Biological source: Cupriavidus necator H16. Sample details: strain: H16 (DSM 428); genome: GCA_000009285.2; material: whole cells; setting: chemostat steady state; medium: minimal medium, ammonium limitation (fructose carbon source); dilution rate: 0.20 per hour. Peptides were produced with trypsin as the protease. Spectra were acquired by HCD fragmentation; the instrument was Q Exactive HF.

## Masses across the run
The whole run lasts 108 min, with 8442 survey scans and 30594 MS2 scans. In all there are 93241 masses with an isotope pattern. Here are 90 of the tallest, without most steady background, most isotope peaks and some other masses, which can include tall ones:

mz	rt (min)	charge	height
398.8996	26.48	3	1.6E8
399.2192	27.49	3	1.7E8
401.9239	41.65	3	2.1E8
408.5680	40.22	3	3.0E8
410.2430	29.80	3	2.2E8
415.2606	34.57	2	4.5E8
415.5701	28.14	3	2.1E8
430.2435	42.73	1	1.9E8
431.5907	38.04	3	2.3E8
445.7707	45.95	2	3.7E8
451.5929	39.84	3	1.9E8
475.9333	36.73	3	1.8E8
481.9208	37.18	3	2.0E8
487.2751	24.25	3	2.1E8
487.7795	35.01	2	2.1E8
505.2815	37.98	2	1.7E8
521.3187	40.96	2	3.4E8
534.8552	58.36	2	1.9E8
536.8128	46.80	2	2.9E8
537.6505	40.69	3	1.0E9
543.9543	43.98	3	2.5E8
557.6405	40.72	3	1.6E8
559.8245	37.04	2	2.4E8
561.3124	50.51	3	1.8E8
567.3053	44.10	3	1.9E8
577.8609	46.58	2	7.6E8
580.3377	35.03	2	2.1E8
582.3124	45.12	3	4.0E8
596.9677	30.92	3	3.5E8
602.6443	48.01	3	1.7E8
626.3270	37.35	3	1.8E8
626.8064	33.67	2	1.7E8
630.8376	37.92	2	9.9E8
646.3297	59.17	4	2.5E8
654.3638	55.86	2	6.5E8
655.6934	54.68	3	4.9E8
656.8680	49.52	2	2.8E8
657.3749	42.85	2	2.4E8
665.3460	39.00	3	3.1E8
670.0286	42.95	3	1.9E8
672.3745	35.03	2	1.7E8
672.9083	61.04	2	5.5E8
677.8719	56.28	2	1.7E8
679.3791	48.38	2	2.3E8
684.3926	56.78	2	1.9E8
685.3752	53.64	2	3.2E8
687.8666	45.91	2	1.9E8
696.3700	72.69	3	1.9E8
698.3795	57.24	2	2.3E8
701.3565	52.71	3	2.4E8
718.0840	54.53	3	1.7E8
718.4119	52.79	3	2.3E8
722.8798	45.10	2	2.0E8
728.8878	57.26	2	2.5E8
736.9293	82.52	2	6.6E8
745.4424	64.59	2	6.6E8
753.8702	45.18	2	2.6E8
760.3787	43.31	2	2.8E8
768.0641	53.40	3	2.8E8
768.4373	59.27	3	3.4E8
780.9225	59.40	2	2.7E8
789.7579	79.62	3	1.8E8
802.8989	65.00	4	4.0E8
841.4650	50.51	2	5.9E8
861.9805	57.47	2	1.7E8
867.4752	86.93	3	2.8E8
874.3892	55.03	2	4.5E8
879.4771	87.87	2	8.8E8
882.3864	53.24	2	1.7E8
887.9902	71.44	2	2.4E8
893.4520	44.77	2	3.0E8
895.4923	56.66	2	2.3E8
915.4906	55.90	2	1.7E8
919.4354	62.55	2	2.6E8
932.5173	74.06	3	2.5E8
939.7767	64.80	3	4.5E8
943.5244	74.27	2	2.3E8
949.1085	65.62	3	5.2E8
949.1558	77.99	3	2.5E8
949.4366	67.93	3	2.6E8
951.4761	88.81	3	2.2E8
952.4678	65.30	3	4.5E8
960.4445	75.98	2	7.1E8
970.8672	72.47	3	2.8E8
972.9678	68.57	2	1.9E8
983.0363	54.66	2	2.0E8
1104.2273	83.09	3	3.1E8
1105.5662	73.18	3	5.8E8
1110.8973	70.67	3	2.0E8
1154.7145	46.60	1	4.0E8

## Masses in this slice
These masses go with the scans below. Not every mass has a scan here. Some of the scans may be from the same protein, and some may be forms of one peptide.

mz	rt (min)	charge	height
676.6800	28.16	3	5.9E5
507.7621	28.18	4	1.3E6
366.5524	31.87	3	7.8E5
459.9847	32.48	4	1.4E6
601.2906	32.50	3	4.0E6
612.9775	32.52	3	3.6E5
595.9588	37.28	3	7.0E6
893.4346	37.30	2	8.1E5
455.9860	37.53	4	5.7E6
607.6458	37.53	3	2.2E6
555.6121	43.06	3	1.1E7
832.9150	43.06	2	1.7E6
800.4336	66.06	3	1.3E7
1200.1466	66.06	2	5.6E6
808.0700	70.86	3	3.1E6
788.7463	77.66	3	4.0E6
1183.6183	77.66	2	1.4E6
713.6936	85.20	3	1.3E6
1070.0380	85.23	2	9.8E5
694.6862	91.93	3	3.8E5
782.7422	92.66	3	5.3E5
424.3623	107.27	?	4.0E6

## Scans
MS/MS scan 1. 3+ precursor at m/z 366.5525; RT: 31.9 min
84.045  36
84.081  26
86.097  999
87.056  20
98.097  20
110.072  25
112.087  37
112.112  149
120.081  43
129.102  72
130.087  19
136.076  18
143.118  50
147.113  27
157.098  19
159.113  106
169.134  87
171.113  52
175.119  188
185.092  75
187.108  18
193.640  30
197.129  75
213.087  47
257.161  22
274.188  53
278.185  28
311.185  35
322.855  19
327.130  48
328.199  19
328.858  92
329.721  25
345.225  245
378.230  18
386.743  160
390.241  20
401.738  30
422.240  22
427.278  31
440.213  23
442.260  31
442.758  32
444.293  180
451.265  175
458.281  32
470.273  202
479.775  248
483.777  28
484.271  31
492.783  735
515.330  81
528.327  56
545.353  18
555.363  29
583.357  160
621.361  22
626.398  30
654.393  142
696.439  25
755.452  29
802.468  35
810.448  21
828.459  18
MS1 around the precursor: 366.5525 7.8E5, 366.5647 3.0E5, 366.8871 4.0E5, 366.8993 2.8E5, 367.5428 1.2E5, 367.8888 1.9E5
Assigned peaks: none
First choice: not identified
Part of the spectrum fits: IRAEIAVAVR, charge 3, m/z 366.56; its peaks: y1 175.12, y2 274.19, y3 345.23, y4 444.29, b4 470.27, y5 515.33, b5 583.36, b6 654.39

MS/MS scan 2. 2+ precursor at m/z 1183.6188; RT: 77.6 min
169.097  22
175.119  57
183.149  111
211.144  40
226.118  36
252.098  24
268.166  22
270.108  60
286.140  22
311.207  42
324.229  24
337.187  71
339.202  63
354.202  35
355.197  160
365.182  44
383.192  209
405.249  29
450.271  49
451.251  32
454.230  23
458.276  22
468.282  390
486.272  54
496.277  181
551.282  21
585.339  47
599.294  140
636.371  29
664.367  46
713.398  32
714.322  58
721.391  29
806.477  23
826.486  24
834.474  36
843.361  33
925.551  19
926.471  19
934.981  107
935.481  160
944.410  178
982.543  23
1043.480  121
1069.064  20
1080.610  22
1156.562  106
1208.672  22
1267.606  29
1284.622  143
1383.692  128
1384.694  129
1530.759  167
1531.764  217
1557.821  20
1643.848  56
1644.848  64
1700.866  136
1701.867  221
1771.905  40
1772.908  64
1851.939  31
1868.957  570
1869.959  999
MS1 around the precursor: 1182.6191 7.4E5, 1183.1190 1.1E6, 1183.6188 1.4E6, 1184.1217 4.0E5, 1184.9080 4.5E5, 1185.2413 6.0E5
Assigned peaks:
y1 +R: 175.12
y4 +NYF: 599.29
y5 +D: 714.32
y6 +E: 843.36
y7 +T: 944.41
y8 +V: 1043.48
y9 +L: 1156.56
y10 +Q: 1284.62
y11 +V: 1383.69
y12 +F: 1530.76
y13 +L: 1643.85
y14 +G: 1700.87
y15 +A: 1771.91
y16 +P: 1868.96
y16 2+: 934.98
b3 +LN[Deamidated]G: 286.14
b4 +P: 383.19
b5 +I: 496.28
b7 +PA: 664.37
b8 +G: 721.39
b9 +L: 834.47
b11 +FV: 1080.61
b12 +Q: 1208.67
y10-NH3: 1267.61
y16-NH3: 1851.94
y16-NH3 2+: 926.47
b4-H2O: 365.18
a4: 355.20
a5: 468.28
a7: 636.37
a9: 806.48
PA internal: 169.10
PI-CO internal: 183.15
PI internal: 211.14
PAG internal: 226.12
GPI internal: 268.17
N[Deamidated]GP internal: 270.11
IPAG internal: 339.20
PAGLF internal: 486.27
PAGLFV internal: 585.34
y16 2+ isotope: 935.48
y11 isotope: 1384.69
y12 isotope: 1531.76
y13 isotope: 1644.85
y14 isotope: 1701.87
y15 isotope: 1772.91
y16 isotope: 1869.96
First choice: LN[Deamidated]GPIPAGLFVQLVTEDNYFR picked at isotope +2 90%

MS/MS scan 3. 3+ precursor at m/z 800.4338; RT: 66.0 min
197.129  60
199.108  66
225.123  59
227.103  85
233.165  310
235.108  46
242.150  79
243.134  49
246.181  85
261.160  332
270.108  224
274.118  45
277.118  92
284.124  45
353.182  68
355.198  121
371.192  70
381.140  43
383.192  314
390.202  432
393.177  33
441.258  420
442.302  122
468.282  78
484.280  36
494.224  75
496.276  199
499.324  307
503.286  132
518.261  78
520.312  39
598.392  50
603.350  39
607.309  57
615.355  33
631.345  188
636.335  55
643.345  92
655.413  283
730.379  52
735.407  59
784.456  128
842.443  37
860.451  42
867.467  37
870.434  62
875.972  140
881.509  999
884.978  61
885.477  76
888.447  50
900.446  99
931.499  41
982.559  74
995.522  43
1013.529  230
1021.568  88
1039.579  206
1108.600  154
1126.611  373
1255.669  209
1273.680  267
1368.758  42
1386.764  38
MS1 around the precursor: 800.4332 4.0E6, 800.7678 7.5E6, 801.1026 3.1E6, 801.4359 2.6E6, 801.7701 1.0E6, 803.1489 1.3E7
Assigned peaks:
y2 +VK: 246.18
y4 +PV: 442.30
y5 +G: 499.32
y6 +V: 598.39
y7 +G: 655.41
y8 +E: 784.46
y9 +P: 881.51
y9 2+: 441.26
y10 +T: 982.56
y11 +G: 1039.58
y14 +IFS: 1386.76
y18 2+: 884.98
b2 +LF: 261.16
b3 +E: 390.20
b4 +L: 503.29
b5 +Q: 631.35
b8 +PGD: 900.45
b9 +L: 1013.53
b10 +I: 1126.61
b11 +F: 1273.68
y11-H2O: 1021.57
y14-H2O: 1368.76
y18-H2O 2+: 875.97
b9-H2O: 995.52
b10-H2O: 1108.60
b11-H2O: 1255.67
a2: 233.17
a5: 603.35
PV internal: 197.13
TP internal: 199.11
EL-H2O internal: 225.12
PE internal: 227.10
FS internal: 235.11
LQ internal: 242.15
EL internal: 243.13
PGD internal: 270.11
FE internal: 277.12
PEG internal: 284.12
ELQ-H2O internal: 353.18
ELQ internal: 371.19
PGDL internal: 383.19
FSGT internal: 393.18
PGDLI internal: 496.28
FELQ internal: 518.26
PGDLIF internal: 643.35
y18 2+ isotope: 885.48
First choice: LFELQPGDLIFSGTPEGVGPVVK 99%

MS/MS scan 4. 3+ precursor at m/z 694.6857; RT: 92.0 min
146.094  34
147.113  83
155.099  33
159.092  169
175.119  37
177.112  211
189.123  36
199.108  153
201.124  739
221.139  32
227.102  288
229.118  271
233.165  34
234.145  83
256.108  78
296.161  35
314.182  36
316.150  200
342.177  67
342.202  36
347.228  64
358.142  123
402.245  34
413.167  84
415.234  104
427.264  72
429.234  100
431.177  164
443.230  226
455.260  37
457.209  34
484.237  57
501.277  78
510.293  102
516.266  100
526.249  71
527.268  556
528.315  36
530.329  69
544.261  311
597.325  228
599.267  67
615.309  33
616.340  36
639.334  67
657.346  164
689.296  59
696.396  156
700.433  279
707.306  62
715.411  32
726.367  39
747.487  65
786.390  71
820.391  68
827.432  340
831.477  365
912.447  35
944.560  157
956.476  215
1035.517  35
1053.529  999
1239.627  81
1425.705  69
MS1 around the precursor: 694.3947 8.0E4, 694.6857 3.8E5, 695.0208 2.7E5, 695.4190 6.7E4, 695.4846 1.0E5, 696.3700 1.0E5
Assigned peaks:
y1 +K: 147.11
y2 +S: 234.15
y3 +L: 347.23
y4 +Y: 510.29
y5 +S: 597.33
y6 +V: 696.40
y7 +M: 827.43
y8 +E: 956.48
y9 +P: 1053.53
y9 2+: 527.27
y11 +SV: 1239.63
y12 +W: 1425.71
b2 +DL: 229.12
b3 +S: 316.15
b4 +D: 431.18
b5 +L: 544.26
b6 +I: 657.35
y9-H2O: 1035.52
b4-H2O: 413.17
b5-H2O: 526.25
b6-H2O: 639.33
b8-H2O: 912.45
a2: 201.12
a5: 516.27
PE-CO internal: 199.11
PE internal: 227.10
DLI internal: 342.20
PEM internal: 358.14
LSDL internal: 429.23
VPEM internal: 457.21
PEMVSY internal: 707.31
imm W: 159.09
First choice: DLSDLIWSVPEMVSYLSK 99%

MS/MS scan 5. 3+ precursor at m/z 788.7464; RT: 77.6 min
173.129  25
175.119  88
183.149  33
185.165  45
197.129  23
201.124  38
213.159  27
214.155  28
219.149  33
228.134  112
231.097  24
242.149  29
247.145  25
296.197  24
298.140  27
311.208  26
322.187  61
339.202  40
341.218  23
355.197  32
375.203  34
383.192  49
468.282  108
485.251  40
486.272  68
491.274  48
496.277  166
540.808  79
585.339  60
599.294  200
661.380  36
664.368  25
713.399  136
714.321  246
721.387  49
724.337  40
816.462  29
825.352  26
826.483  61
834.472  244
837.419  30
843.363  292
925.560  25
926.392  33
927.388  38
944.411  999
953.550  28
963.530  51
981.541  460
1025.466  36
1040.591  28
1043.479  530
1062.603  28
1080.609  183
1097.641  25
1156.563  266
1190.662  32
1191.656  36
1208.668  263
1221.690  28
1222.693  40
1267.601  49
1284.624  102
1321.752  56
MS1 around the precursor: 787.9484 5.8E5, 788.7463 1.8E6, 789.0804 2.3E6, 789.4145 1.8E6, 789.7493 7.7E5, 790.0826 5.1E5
Assigned peaks:
y1 +R: 175.12
y2 +F: 322.19
y3 +Y: 485.25
y4 +N: 599.29
y5 +D: 714.32
y6 +E: 843.36
y7 +T: 944.41
y8 +V: 1043.48
y9 +L: 1156.56
y10 +Q: 1284.62
b4: 383.19
b5 +I: 496.28
b7 +PA: 664.37
b8 +G: 721.39
b9 +L: 834.47
b10 +F: 981.54
b11 +V: 1080.61
b12 +Q: 1208.67
b13 +L: 1321.75
y6-H2O: 825.35
y7-H2O: 926.39
y7-NH3: 927.39
y8-H2O: 1025.47
y10-NH3: 1267.60
b9-H2O: 816.46
b10-H2O: 963.53
b11-H2O: 1062.60
b12-H2O: 1190.66
a2: 201.12
a4: 355.20
a5: 468.28
a10: 953.55
LV-CO internal: 185.17
LV internal: 213.16
QL-CO internal: 214.16
FV-CO internal: 219.15
VQ internal: 228.13
TE internal: 231.10
QL internal: 242.15
FV internal: 247.15
IPAG internal: 339.20
VQL internal: 341.22
FVQ internal: 375.20
PAGLF internal: 486.27
PAGLFV internal: 585.34
b12-H2O isotope: 1191.66
First choice: LN[Deamidated]GPIPAGLFVQLVTEDNYFR 60%

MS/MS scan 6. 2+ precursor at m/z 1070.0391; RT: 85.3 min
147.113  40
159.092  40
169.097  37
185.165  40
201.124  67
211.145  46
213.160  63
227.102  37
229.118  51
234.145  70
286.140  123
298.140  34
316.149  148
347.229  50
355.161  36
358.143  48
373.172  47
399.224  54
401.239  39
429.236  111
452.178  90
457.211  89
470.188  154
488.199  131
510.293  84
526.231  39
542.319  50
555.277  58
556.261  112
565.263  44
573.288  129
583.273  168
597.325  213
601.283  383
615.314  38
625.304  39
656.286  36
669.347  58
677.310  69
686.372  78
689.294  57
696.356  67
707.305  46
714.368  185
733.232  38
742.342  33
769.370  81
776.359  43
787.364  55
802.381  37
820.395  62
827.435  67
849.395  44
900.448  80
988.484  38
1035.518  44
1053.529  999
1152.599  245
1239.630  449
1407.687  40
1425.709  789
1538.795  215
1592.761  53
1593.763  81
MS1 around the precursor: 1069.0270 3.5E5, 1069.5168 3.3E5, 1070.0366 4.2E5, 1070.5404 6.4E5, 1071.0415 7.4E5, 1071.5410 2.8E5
Against scan 4, this peptide measures about 57.03 Da heavier. Shared peaks include that scan's y2, y3, y4, y5, y7, y9, y11 and y12. Moved by the same mass: scan 4's b2 to 286.14 (b3 here), b3 to 373.17 (b4 here), b4 to 488.20 (b5 here), b5 to 601.28 (b6 here), b6 to 714.37 (b7 here).
Assigned peaks:
y1 +K: 147.11
y2 +S: 234.15
y3 +L: 347.23
y4 +Y: 510.29
y5 +S: 597.33
y7 +MV: 827.44
y9 +PE: 1053.53
y10 +V: 1152.60
y11 +S: 1239.63
y12 +W: 1425.71
y13 +I: 1538.80
b3 +GDL: 286.14
b4 +S: 373.17
b5 +D: 488.20
b6 +L: 601.28
b7 +I: 714.37
b8 +W: 900.45
y9-H2O: 1035.52
y12-H2O: 1407.69
b4-H2O: 355.16
b5-H2O: 470.19
b6-H2O: 583.27
b7-H2O: 696.36
a6: 573.29
a7: 686.37
LS internal: 201.12
PE internal: 227.10
DL internal: 229.12
DLS-H2O internal: 298.14
DLS internal: 316.15
PEM internal: 358.14
LSDL internal: 429.24
VPEM internal: 457.21
PEMVSY internal: 707.31
imm W: 159.09
First choice: GDLSDLIWSVPEMVSYLSK 99%

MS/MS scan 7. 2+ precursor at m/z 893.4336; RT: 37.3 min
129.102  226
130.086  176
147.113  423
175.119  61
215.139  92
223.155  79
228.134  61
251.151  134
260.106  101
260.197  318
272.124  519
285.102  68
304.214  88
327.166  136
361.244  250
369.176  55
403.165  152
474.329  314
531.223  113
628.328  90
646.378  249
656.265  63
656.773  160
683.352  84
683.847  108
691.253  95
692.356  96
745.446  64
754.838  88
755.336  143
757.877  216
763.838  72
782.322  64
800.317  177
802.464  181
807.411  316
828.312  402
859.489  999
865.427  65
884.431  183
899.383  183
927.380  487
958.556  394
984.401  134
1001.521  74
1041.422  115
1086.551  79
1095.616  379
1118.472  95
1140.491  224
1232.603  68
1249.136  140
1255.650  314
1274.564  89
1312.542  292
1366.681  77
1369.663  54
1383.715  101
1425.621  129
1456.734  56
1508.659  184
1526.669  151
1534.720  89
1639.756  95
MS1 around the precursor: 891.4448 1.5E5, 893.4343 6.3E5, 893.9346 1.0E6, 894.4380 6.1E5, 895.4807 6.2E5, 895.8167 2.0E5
Assigned peaks:
y1 +K: 147.11
y2 +I: 260.20
y3 +T: 361.24
y4 +L: 474.33
y6 +GD: 646.38
y7 +V: 745.45
y8 +G: 802.46
y9 +G: 859.49
y10 +V: 958.56
y11 +H: 1095.62
y12 +C[Carbamidomethyl]: 1255.65
y12 2+: 628.33
y13 +Q: 1383.72
y13 2+: 692.36
y14 2+ +M: 757.88
y15 2+ +V: 807.41
b3 +GDV: 272.12
b4 +M: 403.17
b5 +Q: 531.22
b6 +C[Carbamidomethyl]: 691.25
b7 +H: 828.31
b8 +V: 927.38
b9 +G: 984.40
b10 +G: 1041.42
b11 +V: 1140.49
b13 +GD: 1312.54
b13 2+: 656.77
b14 +L: 1425.62
b15 +T: 1526.67
b15 2+: 763.84
b16 +I: 1639.76
y1-H2O: 129.10
y1-NH3: 130.09
y13-NH3: 1366.68
y13-H2O 2+: 683.35
y13-NH3 2+: 683.85
b15-H2O: 1508.66
b15-H2O 2+: 754.84
a7: 800.32
a8: 899.38
prec-H2O 2+: 884.43
LT internal: 215.14
MQ internal: 260.11
b15-H2O 2+ isotope: 755.34
First choice: GDVMQC[Carbamidomethyl]HVGGVGDLTIK 99%

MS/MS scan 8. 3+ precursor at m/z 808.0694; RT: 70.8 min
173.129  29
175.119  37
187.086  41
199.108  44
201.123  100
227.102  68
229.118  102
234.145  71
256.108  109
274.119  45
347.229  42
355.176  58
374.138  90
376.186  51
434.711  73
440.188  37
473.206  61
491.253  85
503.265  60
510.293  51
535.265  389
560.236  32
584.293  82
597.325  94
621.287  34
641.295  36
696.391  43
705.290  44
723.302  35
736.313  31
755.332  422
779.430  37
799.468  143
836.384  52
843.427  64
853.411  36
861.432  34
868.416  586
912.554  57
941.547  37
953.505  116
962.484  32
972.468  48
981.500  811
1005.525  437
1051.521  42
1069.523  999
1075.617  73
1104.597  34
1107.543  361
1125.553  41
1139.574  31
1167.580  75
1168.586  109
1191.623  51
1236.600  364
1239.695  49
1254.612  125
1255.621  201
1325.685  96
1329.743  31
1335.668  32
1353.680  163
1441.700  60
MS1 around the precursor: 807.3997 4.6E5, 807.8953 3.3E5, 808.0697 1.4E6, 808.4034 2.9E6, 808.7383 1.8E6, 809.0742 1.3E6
Relative to scan 6, this peptide measures about 283.12 Da heavier. Recurring here: that scan's y2, y3, y4 and y5.
Assigned peaks:
y2 +SK: 234.15
y3 +L: 347.23
y4 +Y: 510.29
y5 +S: 597.33
y6 +V: 696.39
y7 +M[Oxidation]: 843.43
y8 +E: 972.47
y9 +P: 1069.52
y9 2+: 535.27
y10 +V: 1168.59
y11 +S: 1255.62
y12 +W: 1441.70
b4: 440.19
b7 +LSD: 755.33
b8 +L: 868.42
b8 2+: 434.71
b9 +I: 981.50
b9 2+: 491.25
b10 +W: 1167.58
b10 2+: 584.29
b11 +S: 1254.61
b12 +V: 1353.68
y7-CH4SO: 779.43
y9-CH4SO: 1005.53
y9-H2O: 1051.52
y9-CH4SO 2+: 503.27
y10-CH4SO: 1104.60
y11-CH4SO: 1191.62
b11-H2O: 1236.60
b12-H2O: 1335.67
a9: 953.51
a12: 1325.69
LS-CO internal: 173.13
PE-CO internal: 199.11
LS internal: 201.12
PE internal: 227.10
DL internal: 229.12
WS-H2O internal: 256.11
WS internal: 274.12
PEM[Oxidation] internal: 374.14
VPEM[Oxidation] internal: 473.21
PEM[Oxidation]VS internal: 560.24
PEM[Oxidation]VSY internal: 723.30
First choice: [Gln->pyro-Glu]-QRGDLSDLIWSVPEM[Oxidation]VSYLSK 99%

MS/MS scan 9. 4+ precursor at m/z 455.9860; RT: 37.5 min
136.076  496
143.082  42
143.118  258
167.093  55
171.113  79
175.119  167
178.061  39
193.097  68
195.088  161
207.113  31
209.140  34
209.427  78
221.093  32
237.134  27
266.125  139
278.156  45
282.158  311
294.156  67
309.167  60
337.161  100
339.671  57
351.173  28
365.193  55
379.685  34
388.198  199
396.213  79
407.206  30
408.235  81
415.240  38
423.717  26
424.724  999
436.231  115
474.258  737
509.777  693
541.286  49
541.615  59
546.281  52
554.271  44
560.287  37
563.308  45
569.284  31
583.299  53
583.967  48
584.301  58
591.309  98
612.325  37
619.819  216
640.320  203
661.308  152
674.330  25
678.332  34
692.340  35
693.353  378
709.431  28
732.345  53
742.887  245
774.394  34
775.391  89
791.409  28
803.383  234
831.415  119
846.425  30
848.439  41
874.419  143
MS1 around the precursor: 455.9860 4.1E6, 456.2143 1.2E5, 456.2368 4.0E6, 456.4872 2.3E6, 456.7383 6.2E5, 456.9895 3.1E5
Assigned peaks:
y1 +R: 175.12
y4 +MTR: 563.31
y4 2+: 282.16
y5 +D: 678.33
y5 2+: 339.67
y6 2+ +L: 396.21
y7 +G: 848.44
y7 2+: 424.72
y8 2+ +V: 474.26
y9 2+ +A: 509.78
y10 2+ +Y: 591.31
y11 2+ +G: 619.82
y12 2+ +F: 693.35
y13 2+ +V: 742.89
y15 3+ +GH: 560.29
y16 3+ +A: 583.97
b2 +AA: 143.08
b4 +GH: 337.16
b5 +V: 436.23
b6 +F: 583.30
b7 +G: 640.32
b8 +Y: 803.38
b9 +A: 874.42
y3-NH3: 415.24
y4-NH3: 546.28
y5-NH3: 661.31
y6-NH3: 774.39
y7-NH3: 831.42
a4: 309.17
a5: 408.24
a7: 612.33
a8: 775.39
a9: 846.43
AV-CO internal: 143.12
GH-CO internal: 167.09
AV internal: 171.11
GY-CO internal: 193.10
GH internal: 195.09
HV-CO internal: 209.14
GY internal: 221.09
HV internal: 237.13
AGH internal: 266.13
GHV internal: 294.16
AGHV internal: 365.19
imm Y: 136.08
y16 3+ isotope: 584.30
First choice: AAGHVFGYAVGLDMTRR 99%

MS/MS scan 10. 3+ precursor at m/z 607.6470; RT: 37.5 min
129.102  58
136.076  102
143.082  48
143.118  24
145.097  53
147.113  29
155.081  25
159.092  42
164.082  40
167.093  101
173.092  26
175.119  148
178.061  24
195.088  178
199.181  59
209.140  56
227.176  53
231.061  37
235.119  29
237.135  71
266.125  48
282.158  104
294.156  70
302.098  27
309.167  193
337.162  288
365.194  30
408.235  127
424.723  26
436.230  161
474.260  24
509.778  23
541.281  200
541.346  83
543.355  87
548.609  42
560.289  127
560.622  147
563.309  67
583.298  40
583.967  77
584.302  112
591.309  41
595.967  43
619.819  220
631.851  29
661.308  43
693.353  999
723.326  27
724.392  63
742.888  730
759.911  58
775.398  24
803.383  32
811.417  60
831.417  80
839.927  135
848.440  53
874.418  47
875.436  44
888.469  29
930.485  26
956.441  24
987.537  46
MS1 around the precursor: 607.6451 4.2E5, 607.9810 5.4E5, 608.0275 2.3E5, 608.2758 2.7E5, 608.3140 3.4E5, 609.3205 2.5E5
Same neutral mass as scan 9, at another charge and at about the same time. The peaks in common include that scan's y8 2+, y9 2+, y10 2+, y11 2+, y12 2+, y13 2+, y15 3+ and y16 3+.
Assigned peaks:
y1 +R: 175.12
y4 +MTR: 563.31
y4 2+: 282.16
y7 +GLD: 848.44
y7 2+: 424.72
y8 2+ +V: 474.26
y9 2+ +A: 509.78
y10 2+ +Y: 591.31
y11 2+ +G: 619.82
y12 2+ +F: 693.35
y13 2+ +V: 742.89
y14 2+ +H: 811.42
y14 3+: 541.28
y15 2+ +G: 839.93
y15 3+: 560.29
y16 3+ +A: 583.97
b2 +AA: 143.08
b4 +GH: 337.16
b5 +V: 436.23
b6 +F: 583.30
b8 +GY: 803.38
b9 +A: 874.42
y5-NH3: 661.31
y7-NH3: 831.42
y8-NH3: 930.49
a4: 309.17
a5: 408.24
GH-CO internal: 167.09
GH internal: 195.09
HV-CO internal: 209.14
HV internal: 237.14
AGH internal: 266.13
GHV internal: 294.16
AGHV internal: 365.19
imm Y: 136.08
y15 3+ isotope: 560.62
y16 3+ isotope: 584.30
First choice: AAGHVFGYAVGLDMTRR 99%

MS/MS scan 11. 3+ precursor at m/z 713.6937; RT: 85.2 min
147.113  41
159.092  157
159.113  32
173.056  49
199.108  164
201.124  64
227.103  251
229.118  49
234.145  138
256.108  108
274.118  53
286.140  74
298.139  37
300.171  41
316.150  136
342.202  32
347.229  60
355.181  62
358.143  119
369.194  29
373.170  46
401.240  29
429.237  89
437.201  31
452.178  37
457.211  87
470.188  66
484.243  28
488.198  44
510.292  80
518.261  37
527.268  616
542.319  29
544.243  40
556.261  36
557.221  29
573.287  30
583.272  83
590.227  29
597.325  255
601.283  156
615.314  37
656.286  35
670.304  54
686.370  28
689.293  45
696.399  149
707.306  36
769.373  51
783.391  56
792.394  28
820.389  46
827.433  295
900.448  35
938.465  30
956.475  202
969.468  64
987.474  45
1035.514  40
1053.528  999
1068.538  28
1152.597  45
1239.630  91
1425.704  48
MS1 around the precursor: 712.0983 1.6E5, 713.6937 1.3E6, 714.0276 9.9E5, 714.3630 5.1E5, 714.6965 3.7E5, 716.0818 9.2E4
Same neutral mass as scan 6, in a different charge state and at about the same time. Recurring here: scan 6's y3, y4, y5, y7, y9, y10, y11 and y12.
Assigned peaks:
y1 +K: 147.11
y2 +S: 234.15
y3 +L: 347.23
y4 +Y: 510.29
y5 +S: 597.33
y6 +V: 696.40
y7 +M: 827.43
y8 +E: 956.48
y9 +P: 1053.53
y9 2+: 527.27
y10 +V: 1152.60
y11 +S: 1239.63
y12 +W: 1425.70
b2 +GD: 173.06
b3 +L: 286.14
b4 +S: 373.17
b5 +D: 488.20
b6 +L: 601.28
b8 +IW: 900.45
b9 +S: 987.47
y8-H2O: 938.47
y9-H2O: 1035.51
y9-H2O 2+: 518.26
b5-H2O: 470.19
b6-H2O: 583.27
b9-H2O: 969.47
b10-H2O: 1068.54
a6: 573.29
PE-CO internal: 199.11
LS internal: 201.12
PE internal: 227.10
DL internal: 229.12
WS-H2O internal: 256.11
WS internal: 274.12
DLS-H2O internal: 298.14
IW internal: 300.17
DLS internal: 316.15
DLI internal: 342.20
PEM internal: 358.14
LSDL internal: 429.24
VPEM internal: 457.21
PEMVS internal: 544.24
PEMVSY internal: 707.31
imm W: 159.09
First choice: GDLSDLIWSVPEMVSYLSK 99%

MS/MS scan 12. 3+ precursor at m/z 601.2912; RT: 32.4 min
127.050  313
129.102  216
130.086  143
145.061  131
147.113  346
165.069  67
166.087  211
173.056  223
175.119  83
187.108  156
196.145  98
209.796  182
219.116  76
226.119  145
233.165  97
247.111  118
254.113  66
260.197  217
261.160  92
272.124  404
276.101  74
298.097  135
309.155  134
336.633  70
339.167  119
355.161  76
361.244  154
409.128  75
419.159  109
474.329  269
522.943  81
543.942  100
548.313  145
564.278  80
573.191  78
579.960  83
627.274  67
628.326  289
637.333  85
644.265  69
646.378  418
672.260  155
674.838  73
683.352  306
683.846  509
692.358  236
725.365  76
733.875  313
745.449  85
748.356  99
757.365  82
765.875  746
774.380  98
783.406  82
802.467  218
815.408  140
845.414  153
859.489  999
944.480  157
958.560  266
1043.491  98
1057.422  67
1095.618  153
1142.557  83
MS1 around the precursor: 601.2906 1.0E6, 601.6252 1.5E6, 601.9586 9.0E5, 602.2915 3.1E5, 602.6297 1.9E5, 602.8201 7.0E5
Compared with scan 7, the neutral mass is about 16.00 Da heavier. The peaks in common include that scan's y6, y7, y8, y9, y10, y11, y12 2+ and y13 2+. Moved by the same mass, divided by the ion's charge: scan 7's b4 to 419.16, b10 to 1057.42, y14 2+ to 765.88, y15 2+ to 815.41.
Assigned peaks:
y1 +K: 147.11
y2 +I: 260.20
y3 +T: 361.24
y4 +L: 474.33
y6 +GD: 646.38
y7 +V: 745.45
y8 +G: 802.47
y9 +G: 859.49
y10 +V: 958.56
y11 +H: 1095.62
y11 2+: 548.31
y12 2+ +C[Carbamidomethyl]: 628.33
y13 2+ +Q: 692.36
y14 2+ +M[Oxidation]: 765.88
y15 2+ +V: 815.41
y15 3+: 543.94
b2 +GD: 173.06
b3 +V: 272.12
b4 +M[Oxidation]: 419.16
b10: 1057.42
y1-H2O: 129.10
y1-NH3: 130.09
y13-H2O 2+: 683.35
y13-NH3 2+: 683.85
y14-CH4SO 2+: 733.88
y14-NH3 2+: 757.37
y15-CH4SO 2+: 783.41
b3-H2O: 254.11
b4-CH4SO: 355.16
a2: 145.06
prec-CH4SO 3+: 579.96
VM[Oxidation]-CO internal: 219.12
VM[Oxidation] internal: 247.11
M[Oxidation]Q internal: 276.10
C[Carbamidomethyl]H internal: 298.10
M[Oxidation]QC[Carbamidomethyl]H internal: 573.19
First choice: GDVM[Oxidation]QC[Carbamidomethyl]HVGGVGDLTIK 99%

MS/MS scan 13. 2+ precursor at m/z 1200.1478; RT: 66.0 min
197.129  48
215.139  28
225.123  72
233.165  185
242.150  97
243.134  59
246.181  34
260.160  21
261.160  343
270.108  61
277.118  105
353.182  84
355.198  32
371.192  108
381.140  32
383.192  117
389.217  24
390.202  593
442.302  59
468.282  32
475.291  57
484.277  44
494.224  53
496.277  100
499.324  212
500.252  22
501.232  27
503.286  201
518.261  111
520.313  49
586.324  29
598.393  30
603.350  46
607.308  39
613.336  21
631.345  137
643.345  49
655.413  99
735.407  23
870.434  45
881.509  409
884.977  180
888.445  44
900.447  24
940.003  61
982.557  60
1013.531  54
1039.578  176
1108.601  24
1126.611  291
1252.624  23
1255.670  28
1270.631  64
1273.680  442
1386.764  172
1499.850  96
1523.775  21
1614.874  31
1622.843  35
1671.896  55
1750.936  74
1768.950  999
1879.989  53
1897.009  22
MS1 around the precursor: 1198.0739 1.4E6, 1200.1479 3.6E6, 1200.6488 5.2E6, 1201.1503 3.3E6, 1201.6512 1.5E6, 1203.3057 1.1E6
Same neutral mass as scan 3, at another charge and at about the same time. Recurring here: that scan's y5, y6, y7, y9, y10, y11, y14 and y18 2+.
Assigned peaks:
y2 +VK: 246.18
y4 +PV: 442.30
y5 +G: 499.32
y6 +V: 598.39
y7 +G: 655.41
y9 +PE: 881.51
y10 +T: 982.56
y11 +G: 1039.58
y14 +IFS: 1386.76
y15 +L: 1499.85
y16 +D: 1614.87
y17 +G: 1671.90
y18 +P: 1768.95
y18 2+: 884.98
y19 +Q: 1897.01
b2 +LF: 261.16
b3 +E: 390.20
b4 +L: 503.29
b5 +Q: 631.35
b8 +PGD: 900.45
b9 +L: 1013.53
b10 +I: 1126.61
b11 +F: 1273.68
y18-H2O: 1750.94
y19-NH3: 1879.99
y19-H2O 2+: 940.00
b5-H2O: 613.34
b10-H2O: 1108.60
b11-H2O: 1255.67
a2: 233.17
a4: 475.29
a5: 603.35
PV internal: 197.13
EL-CO internal: 215.14
EL-H2O internal: 225.12
LQ internal: 242.15
EL internal: 243.13
PGD internal: 270.11
FE internal: 277.12
ELQ-H2O internal: 353.18
ELQ internal: 371.19
PGDL internal: 383.19
PGDLI internal: 496.28
FELQ internal: 518.26
PGDLIF internal: 643.35
First choice: LFELQPGDLIFSGTPEGVGPVVK 99%

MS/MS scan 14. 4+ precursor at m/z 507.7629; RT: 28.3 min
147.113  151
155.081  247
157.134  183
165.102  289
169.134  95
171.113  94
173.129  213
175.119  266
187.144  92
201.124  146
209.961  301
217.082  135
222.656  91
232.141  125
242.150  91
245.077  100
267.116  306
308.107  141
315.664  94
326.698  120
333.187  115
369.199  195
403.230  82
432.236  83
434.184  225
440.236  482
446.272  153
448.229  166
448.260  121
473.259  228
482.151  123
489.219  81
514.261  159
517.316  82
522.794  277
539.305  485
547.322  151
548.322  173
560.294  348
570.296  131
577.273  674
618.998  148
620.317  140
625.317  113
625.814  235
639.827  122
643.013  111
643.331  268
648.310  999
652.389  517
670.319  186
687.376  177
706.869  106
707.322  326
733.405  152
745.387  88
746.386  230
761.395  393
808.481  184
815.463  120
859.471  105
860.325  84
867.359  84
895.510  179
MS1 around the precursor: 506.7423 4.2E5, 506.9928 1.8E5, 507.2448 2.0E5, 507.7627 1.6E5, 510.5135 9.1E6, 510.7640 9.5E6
Assigned peaks:
y1 +R: 175.12
y2 +G: 232.14
y3 +H: 369.20
y4 +A: 440.24
y5 +V: 539.31
y6 +I: 652.39
y6 2+: 326.70
y8 +GV: 808.48
y9 +S: 895.51
y9 2+: 448.26
y11 2+ +DE: 570.30
b3 +RYQ: 448.23
b4 +E: 577.27
b5 +A: 648.31
b6 +L: 761.40
y12-H2O 2+: 625.32
y12-NH3 2+: 625.81
a5: 620.32
a6: 733.41
VA internal: 171.11
ES internal: 217.08
LQ internal: 242.15
DE internal: 245.08
First choice: RYQEALQDESGVIVAHGR 99%

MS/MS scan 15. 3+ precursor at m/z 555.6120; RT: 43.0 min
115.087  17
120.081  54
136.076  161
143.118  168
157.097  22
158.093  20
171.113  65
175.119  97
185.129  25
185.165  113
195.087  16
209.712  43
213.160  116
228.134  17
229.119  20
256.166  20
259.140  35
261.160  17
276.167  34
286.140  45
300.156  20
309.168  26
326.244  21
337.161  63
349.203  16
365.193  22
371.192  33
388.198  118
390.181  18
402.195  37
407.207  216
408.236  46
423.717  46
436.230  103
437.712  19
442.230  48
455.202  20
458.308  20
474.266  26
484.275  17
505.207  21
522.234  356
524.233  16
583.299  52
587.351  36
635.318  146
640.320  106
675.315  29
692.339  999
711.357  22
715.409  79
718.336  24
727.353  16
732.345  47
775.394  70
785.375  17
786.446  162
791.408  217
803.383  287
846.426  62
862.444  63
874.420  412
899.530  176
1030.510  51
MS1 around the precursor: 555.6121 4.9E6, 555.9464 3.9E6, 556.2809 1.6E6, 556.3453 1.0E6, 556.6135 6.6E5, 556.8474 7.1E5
Relative to scan 9, this peptide measures about 156.10 Da lighter. Shared peaks include scan 9's b4, b5, b6, b7, b8, b9 and y1. Moved by the same mass: scan 9's y4 to 407.21 (y3 here), y5 to 522.23 (y4 here), y7 to 692.34 (y6 here).
Assigned peaks:
y1 +R: 175.12
y2 +T: 276.17
y3 +M: 407.21
y4 +D: 522.23
y5 +L: 635.32
y6 +G: 692.34
y7 +V: 791.41
y8 +A: 862.44
b4: 337.16
b5 +V: 436.23
b6 +F: 583.30
b7 +G: 640.32
b8 +Y: 803.38
b8 2+: 402.20
b9 +A: 874.42
b9 2+: 437.71
b11 +VG: 1030.51
y1-NH3: 158.09
y2-NH3: 259.14
y3-NH3: 390.18
y4-NH3: 505.21
y6-NH3: 675.32
b8-H2O: 785.38
a2: 115.09
a4: 309.17
a5: 408.24
a8: 775.39
a9: 846.43
AV-CO internal: 143.12
VG internal: 157.10
AV internal: 171.11
GH internal: 195.09
AVG internal: 228.13
LD internal: 229.12
GLD internal: 286.14
AGHV internal: 365.19
imm F: 120.08
imm Y: 136.08
First choice: AAGHVFGYAVGLDMTR 99%
Probable co-eluting peptide: VLLAQEIVAR, charge 2, m/z 556.35; its peaks: b2 213.16, b3 326.24, y4 458.31, y5 587.35, y6 715.41, y7 786.45, y8 899.53

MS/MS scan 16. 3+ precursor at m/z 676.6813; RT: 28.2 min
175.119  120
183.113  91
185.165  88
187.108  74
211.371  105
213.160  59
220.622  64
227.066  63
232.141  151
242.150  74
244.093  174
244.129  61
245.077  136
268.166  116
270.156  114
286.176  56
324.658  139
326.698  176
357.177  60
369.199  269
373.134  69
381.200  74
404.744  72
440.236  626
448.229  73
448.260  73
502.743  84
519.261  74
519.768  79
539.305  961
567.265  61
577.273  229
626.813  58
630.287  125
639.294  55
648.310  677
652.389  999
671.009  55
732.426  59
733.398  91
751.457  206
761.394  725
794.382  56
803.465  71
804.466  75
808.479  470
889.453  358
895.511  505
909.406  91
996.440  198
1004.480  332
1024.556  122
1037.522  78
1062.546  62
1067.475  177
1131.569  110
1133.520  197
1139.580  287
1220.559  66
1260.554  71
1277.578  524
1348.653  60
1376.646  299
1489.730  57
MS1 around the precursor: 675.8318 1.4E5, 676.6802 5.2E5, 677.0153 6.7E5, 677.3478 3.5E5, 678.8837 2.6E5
Same neutral mass as scan 14, at another charge and at about the same time. Shared peaks include scan 14's y3, y4, y5, y6, y6 2+, y8, y9 and y9 2+.
Assigned peaks:
y1 +R: 175.12
y2 +G: 232.14
y3 +H: 369.20
y4 +A: 440.24
y4 2+: 220.62
y5 +V: 539.31
y5 2+: 270.16
y6 +I: 652.39
y6 2+: 326.70
y7 +V: 751.46
y8 +G: 808.48
y8 2+: 404.74
y9 +S: 895.51
y9 2+: 448.26
y10 +E: 1024.56
y11 +D: 1139.58
b3 +RYQ: 448.23
b4 +E: 577.27
b5 +A: 648.31
b5 2+: 324.66
b6 +L: 761.39
b6 2+: 381.20
b7 +Q: 889.45
b8 +D: 1004.48
b8 2+: 502.74
b9 +E: 1133.52
b9 2+: 567.27
b10 +S: 1220.56
b11 +G: 1277.58
b11 2+: 639.29
b12 +V: 1376.65
b13 +I: 1489.73
b11-NH3: 1260.55
a6: 733.40
a12: 1348.65
prec-NH3 3+: 671.01
VI-CO internal: 185.17
VI internal: 213.16
DE-H2O internal: 227.07
LQ internal: 242.15
QD internal: 244.09
SGV internal: 244.13
DE internal: 245.08
LQD internal: 357.18
QDE internal: 373.13
First choice: RYQEALQDESGVIVAHGR 99%

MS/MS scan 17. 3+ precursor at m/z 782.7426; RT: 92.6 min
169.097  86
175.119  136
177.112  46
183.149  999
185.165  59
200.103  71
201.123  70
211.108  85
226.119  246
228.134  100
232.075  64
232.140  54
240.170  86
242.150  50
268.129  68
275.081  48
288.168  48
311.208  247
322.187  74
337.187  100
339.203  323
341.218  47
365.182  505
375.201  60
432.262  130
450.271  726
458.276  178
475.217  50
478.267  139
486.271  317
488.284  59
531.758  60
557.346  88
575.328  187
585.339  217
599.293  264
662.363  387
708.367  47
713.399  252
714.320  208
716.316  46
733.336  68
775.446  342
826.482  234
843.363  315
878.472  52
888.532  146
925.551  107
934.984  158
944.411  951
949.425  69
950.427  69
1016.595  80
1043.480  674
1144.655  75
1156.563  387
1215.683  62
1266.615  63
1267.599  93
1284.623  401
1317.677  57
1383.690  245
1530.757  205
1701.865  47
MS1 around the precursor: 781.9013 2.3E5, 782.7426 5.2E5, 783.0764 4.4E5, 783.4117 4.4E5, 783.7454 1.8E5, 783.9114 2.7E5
Assigned peaks:
y1 +R: 175.12
y2 +F: 322.19
y4 +NY: 599.29
y5 +D: 714.32
y6 +E: 843.36
y7 +T: 944.41
y8 +V: 1043.48
y9 +L: 1156.56
y10 +Q: 1284.62
y11 +V: 1383.69
y12 +F: 1530.76
y16 2+: 934.98
b2 +LN[Ammonia-loss]: 211.11
b3 +G: 268.13
b4 +P: 365.18
b5 +I: 478.27
y10-H2O: 1266.62
y10-NH3: 1267.60
a4: 337.19
a5: 450.27
PA internal: 169.10
VT internal: 201.12
PAG internal: 226.12
VQ internal: 228.13
QL internal: 242.15
IPAG internal: 339.20
VQL internal: 341.22
FVQ internal: 375.20
PAGLF internal: 486.27
LFVQ internal: 488.28
PAGLFV internal: 585.34
First choice: LN[Ammonia-loss]GPIPAGLFVQLVTEDNYFR 60%

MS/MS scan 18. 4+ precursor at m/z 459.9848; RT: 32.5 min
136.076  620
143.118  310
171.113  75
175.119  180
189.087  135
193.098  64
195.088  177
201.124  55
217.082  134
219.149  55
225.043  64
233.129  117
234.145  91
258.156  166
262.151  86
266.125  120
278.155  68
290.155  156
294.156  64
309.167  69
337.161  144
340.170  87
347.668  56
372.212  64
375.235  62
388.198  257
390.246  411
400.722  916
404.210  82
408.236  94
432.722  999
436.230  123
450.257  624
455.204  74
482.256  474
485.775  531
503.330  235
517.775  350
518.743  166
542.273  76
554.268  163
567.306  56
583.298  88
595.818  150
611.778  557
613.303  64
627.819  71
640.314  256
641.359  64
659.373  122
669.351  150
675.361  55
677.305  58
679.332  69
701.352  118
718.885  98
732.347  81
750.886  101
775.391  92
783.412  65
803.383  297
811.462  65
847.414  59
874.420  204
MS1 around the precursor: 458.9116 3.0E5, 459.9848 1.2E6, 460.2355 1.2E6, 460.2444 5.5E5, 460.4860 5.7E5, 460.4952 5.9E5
Relative to scan 10, the neutral mass is about 15.99 Da heavier. Recurring here: scan 10's b4, b5, b6, b8, b9 and y1. Moved by the same mass, divided by the ion's charge: that scan's y4 2+ to 290.16, y7 2+ to 432.72, y8 2+ to 482.26, y9 2+ to 517.78, y11 2+ to 627.82.
Assigned peaks:
y1 +R: 175.12
y4 2+ +M[Oxidation]TR: 290.16
y5 2+ +D: 347.67
y6 2+ +L: 404.21
y7 2+ +G: 432.72
y8 2+ +V: 482.26
y9 2+ +A: 517.78
y11 2+ +GY: 627.82
y12 2+ +F: 701.35
y13 2+ +V: 750.89
b4: 337.16
b5 +V: 436.23
b6 +F: 583.30
b7 +G: 640.31
b8 +Y: 803.38
b9 +A: 874.42
y4-CH4SO 2+: 258.16
y5-NH3: 677.31
y6-CH4SO 2+: 372.21
y7-NH3: 847.41
y7-CH4SO 2+: 400.72
y8-CH4SO 2+: 450.26
y9-CH4SO 2+: 485.78
y11-CH4SO 2+: 595.82
y12-CH4SO 2+: 669.35
y13-CH4SO 2+: 718.89
a4: 309.17
a5: 408.24
a8: 775.39
AGH internal: 266.13
GHV internal: 294.16
imm Y: 136.08
First choice: AAGHVFGYAVGLDM[Oxidation]TRR 99%
Probable co-eluting peptide: HYQLHLEDADLISRK, charge 4, m/z 460.24; its peaks: y3 390.25, y4 503.33, b4 542.27, b5 679.33

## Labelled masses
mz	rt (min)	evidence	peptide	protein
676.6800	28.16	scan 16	RYQEALQDESGVIVAHGR	Uncharacterized protein (A0AAE5ZMD8)
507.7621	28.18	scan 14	RYQEALQDESGVIVAHGR	Uncharacterized protein (A0AAE5ZMD8)
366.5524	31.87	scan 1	unassigned	-
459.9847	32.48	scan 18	AAGHVFGYAVGLDM[Oxidation]TRR	FAA hydrolase family protein (Q0KEQ9)
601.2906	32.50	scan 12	GDVM[Oxidation]QC[Carbamidomethyl]HVGGVGDLTIK	FAA hydrolase family protein (Q0KEQ9)
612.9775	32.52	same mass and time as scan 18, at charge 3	AAGHVFGYAVGLDM[Oxidation]TRR	FAA hydrolase family protein (Q0KEQ9)
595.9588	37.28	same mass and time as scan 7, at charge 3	GDVMQC[Carbamidomethyl]HVGGVGDLTIK	FAA hydrolase family protein (Q0KEQ9)
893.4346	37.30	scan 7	GDVMQC[Carbamidomethyl]HVGGVGDLTIK	FAA hydrolase family protein (Q0KEQ9)
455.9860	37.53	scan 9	AAGHVFGYAVGLDMTRR	FAA hydrolase family protein (Q0KEQ9)
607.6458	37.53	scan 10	AAGHVFGYAVGLDMTRR	FAA hydrolase family protein (Q0KEQ9)
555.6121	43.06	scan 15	AAGHVFGYAVGLDMTR	FAA hydrolase family protein (Q0KEQ9)
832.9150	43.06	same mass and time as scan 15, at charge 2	AAGHVFGYAVGLDMTR	FAA hydrolase family protein (Q0KEQ9)
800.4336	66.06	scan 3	LFELQPGDLIFSGTPEGVGPVVK	FAA hydrolase family protein (Q0KEQ9)
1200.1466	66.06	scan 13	LFELQPGDLIFSGTPEGVGPVVK	FAA hydrolase family protein (Q0KEQ9)
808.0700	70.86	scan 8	[Gln->pyro-Glu]-QRGDLSDLIWSVPEM[Oxidation]VSYLSK	FAA hydrolase family protein (Q0KEQ9)
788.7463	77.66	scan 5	LN[Deamidated]GPIPAGLFVQLVTEDNYFR (uncertain)	Uncharacterized protein (A0AAE5ZMD8), if the peptide is right
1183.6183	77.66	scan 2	LN[Deamidated]GPIPAGLFVQLVTEDNYFR picked at isotope +2	Uncharacterized protein (A0AAE5ZMD8)
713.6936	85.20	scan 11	GDLSDLIWSVPEMVSYLSK	FAA hydrolase family protein (Q0KEQ9)
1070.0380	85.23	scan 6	GDLSDLIWSVPEMVSYLSK	FAA hydrolase family protein (Q0KEQ9)
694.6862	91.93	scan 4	DLSDLIWSVPEMVSYLSK	FAA hydrolase family protein (Q0KEQ9)
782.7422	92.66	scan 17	LN[Ammonia-loss]GPIPAGLFVQLVTEDNYFR (uncertain)	Uncharacterized protein (A0AAE5ZMD8), if the peptide is right
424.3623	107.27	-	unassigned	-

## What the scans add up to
- Scans 2, 14 and 16: 2 peptides of Uncharacterized protein (E6A55_25575, A0AAE5ZMD8). These scans cover residues 44-64 and 112-129 of its 141 residues. Scans 5 and 17 may belong here too.
- Scans 3, 4, 6, 7, 8, 9, 10, 11, 12, 13, 15 and 18: 7 peptides of FAA hydrolase family protein (H16_A0361, Q0KEQ9). These scans cover residues 103-119 and 171-231 of its 233 residues.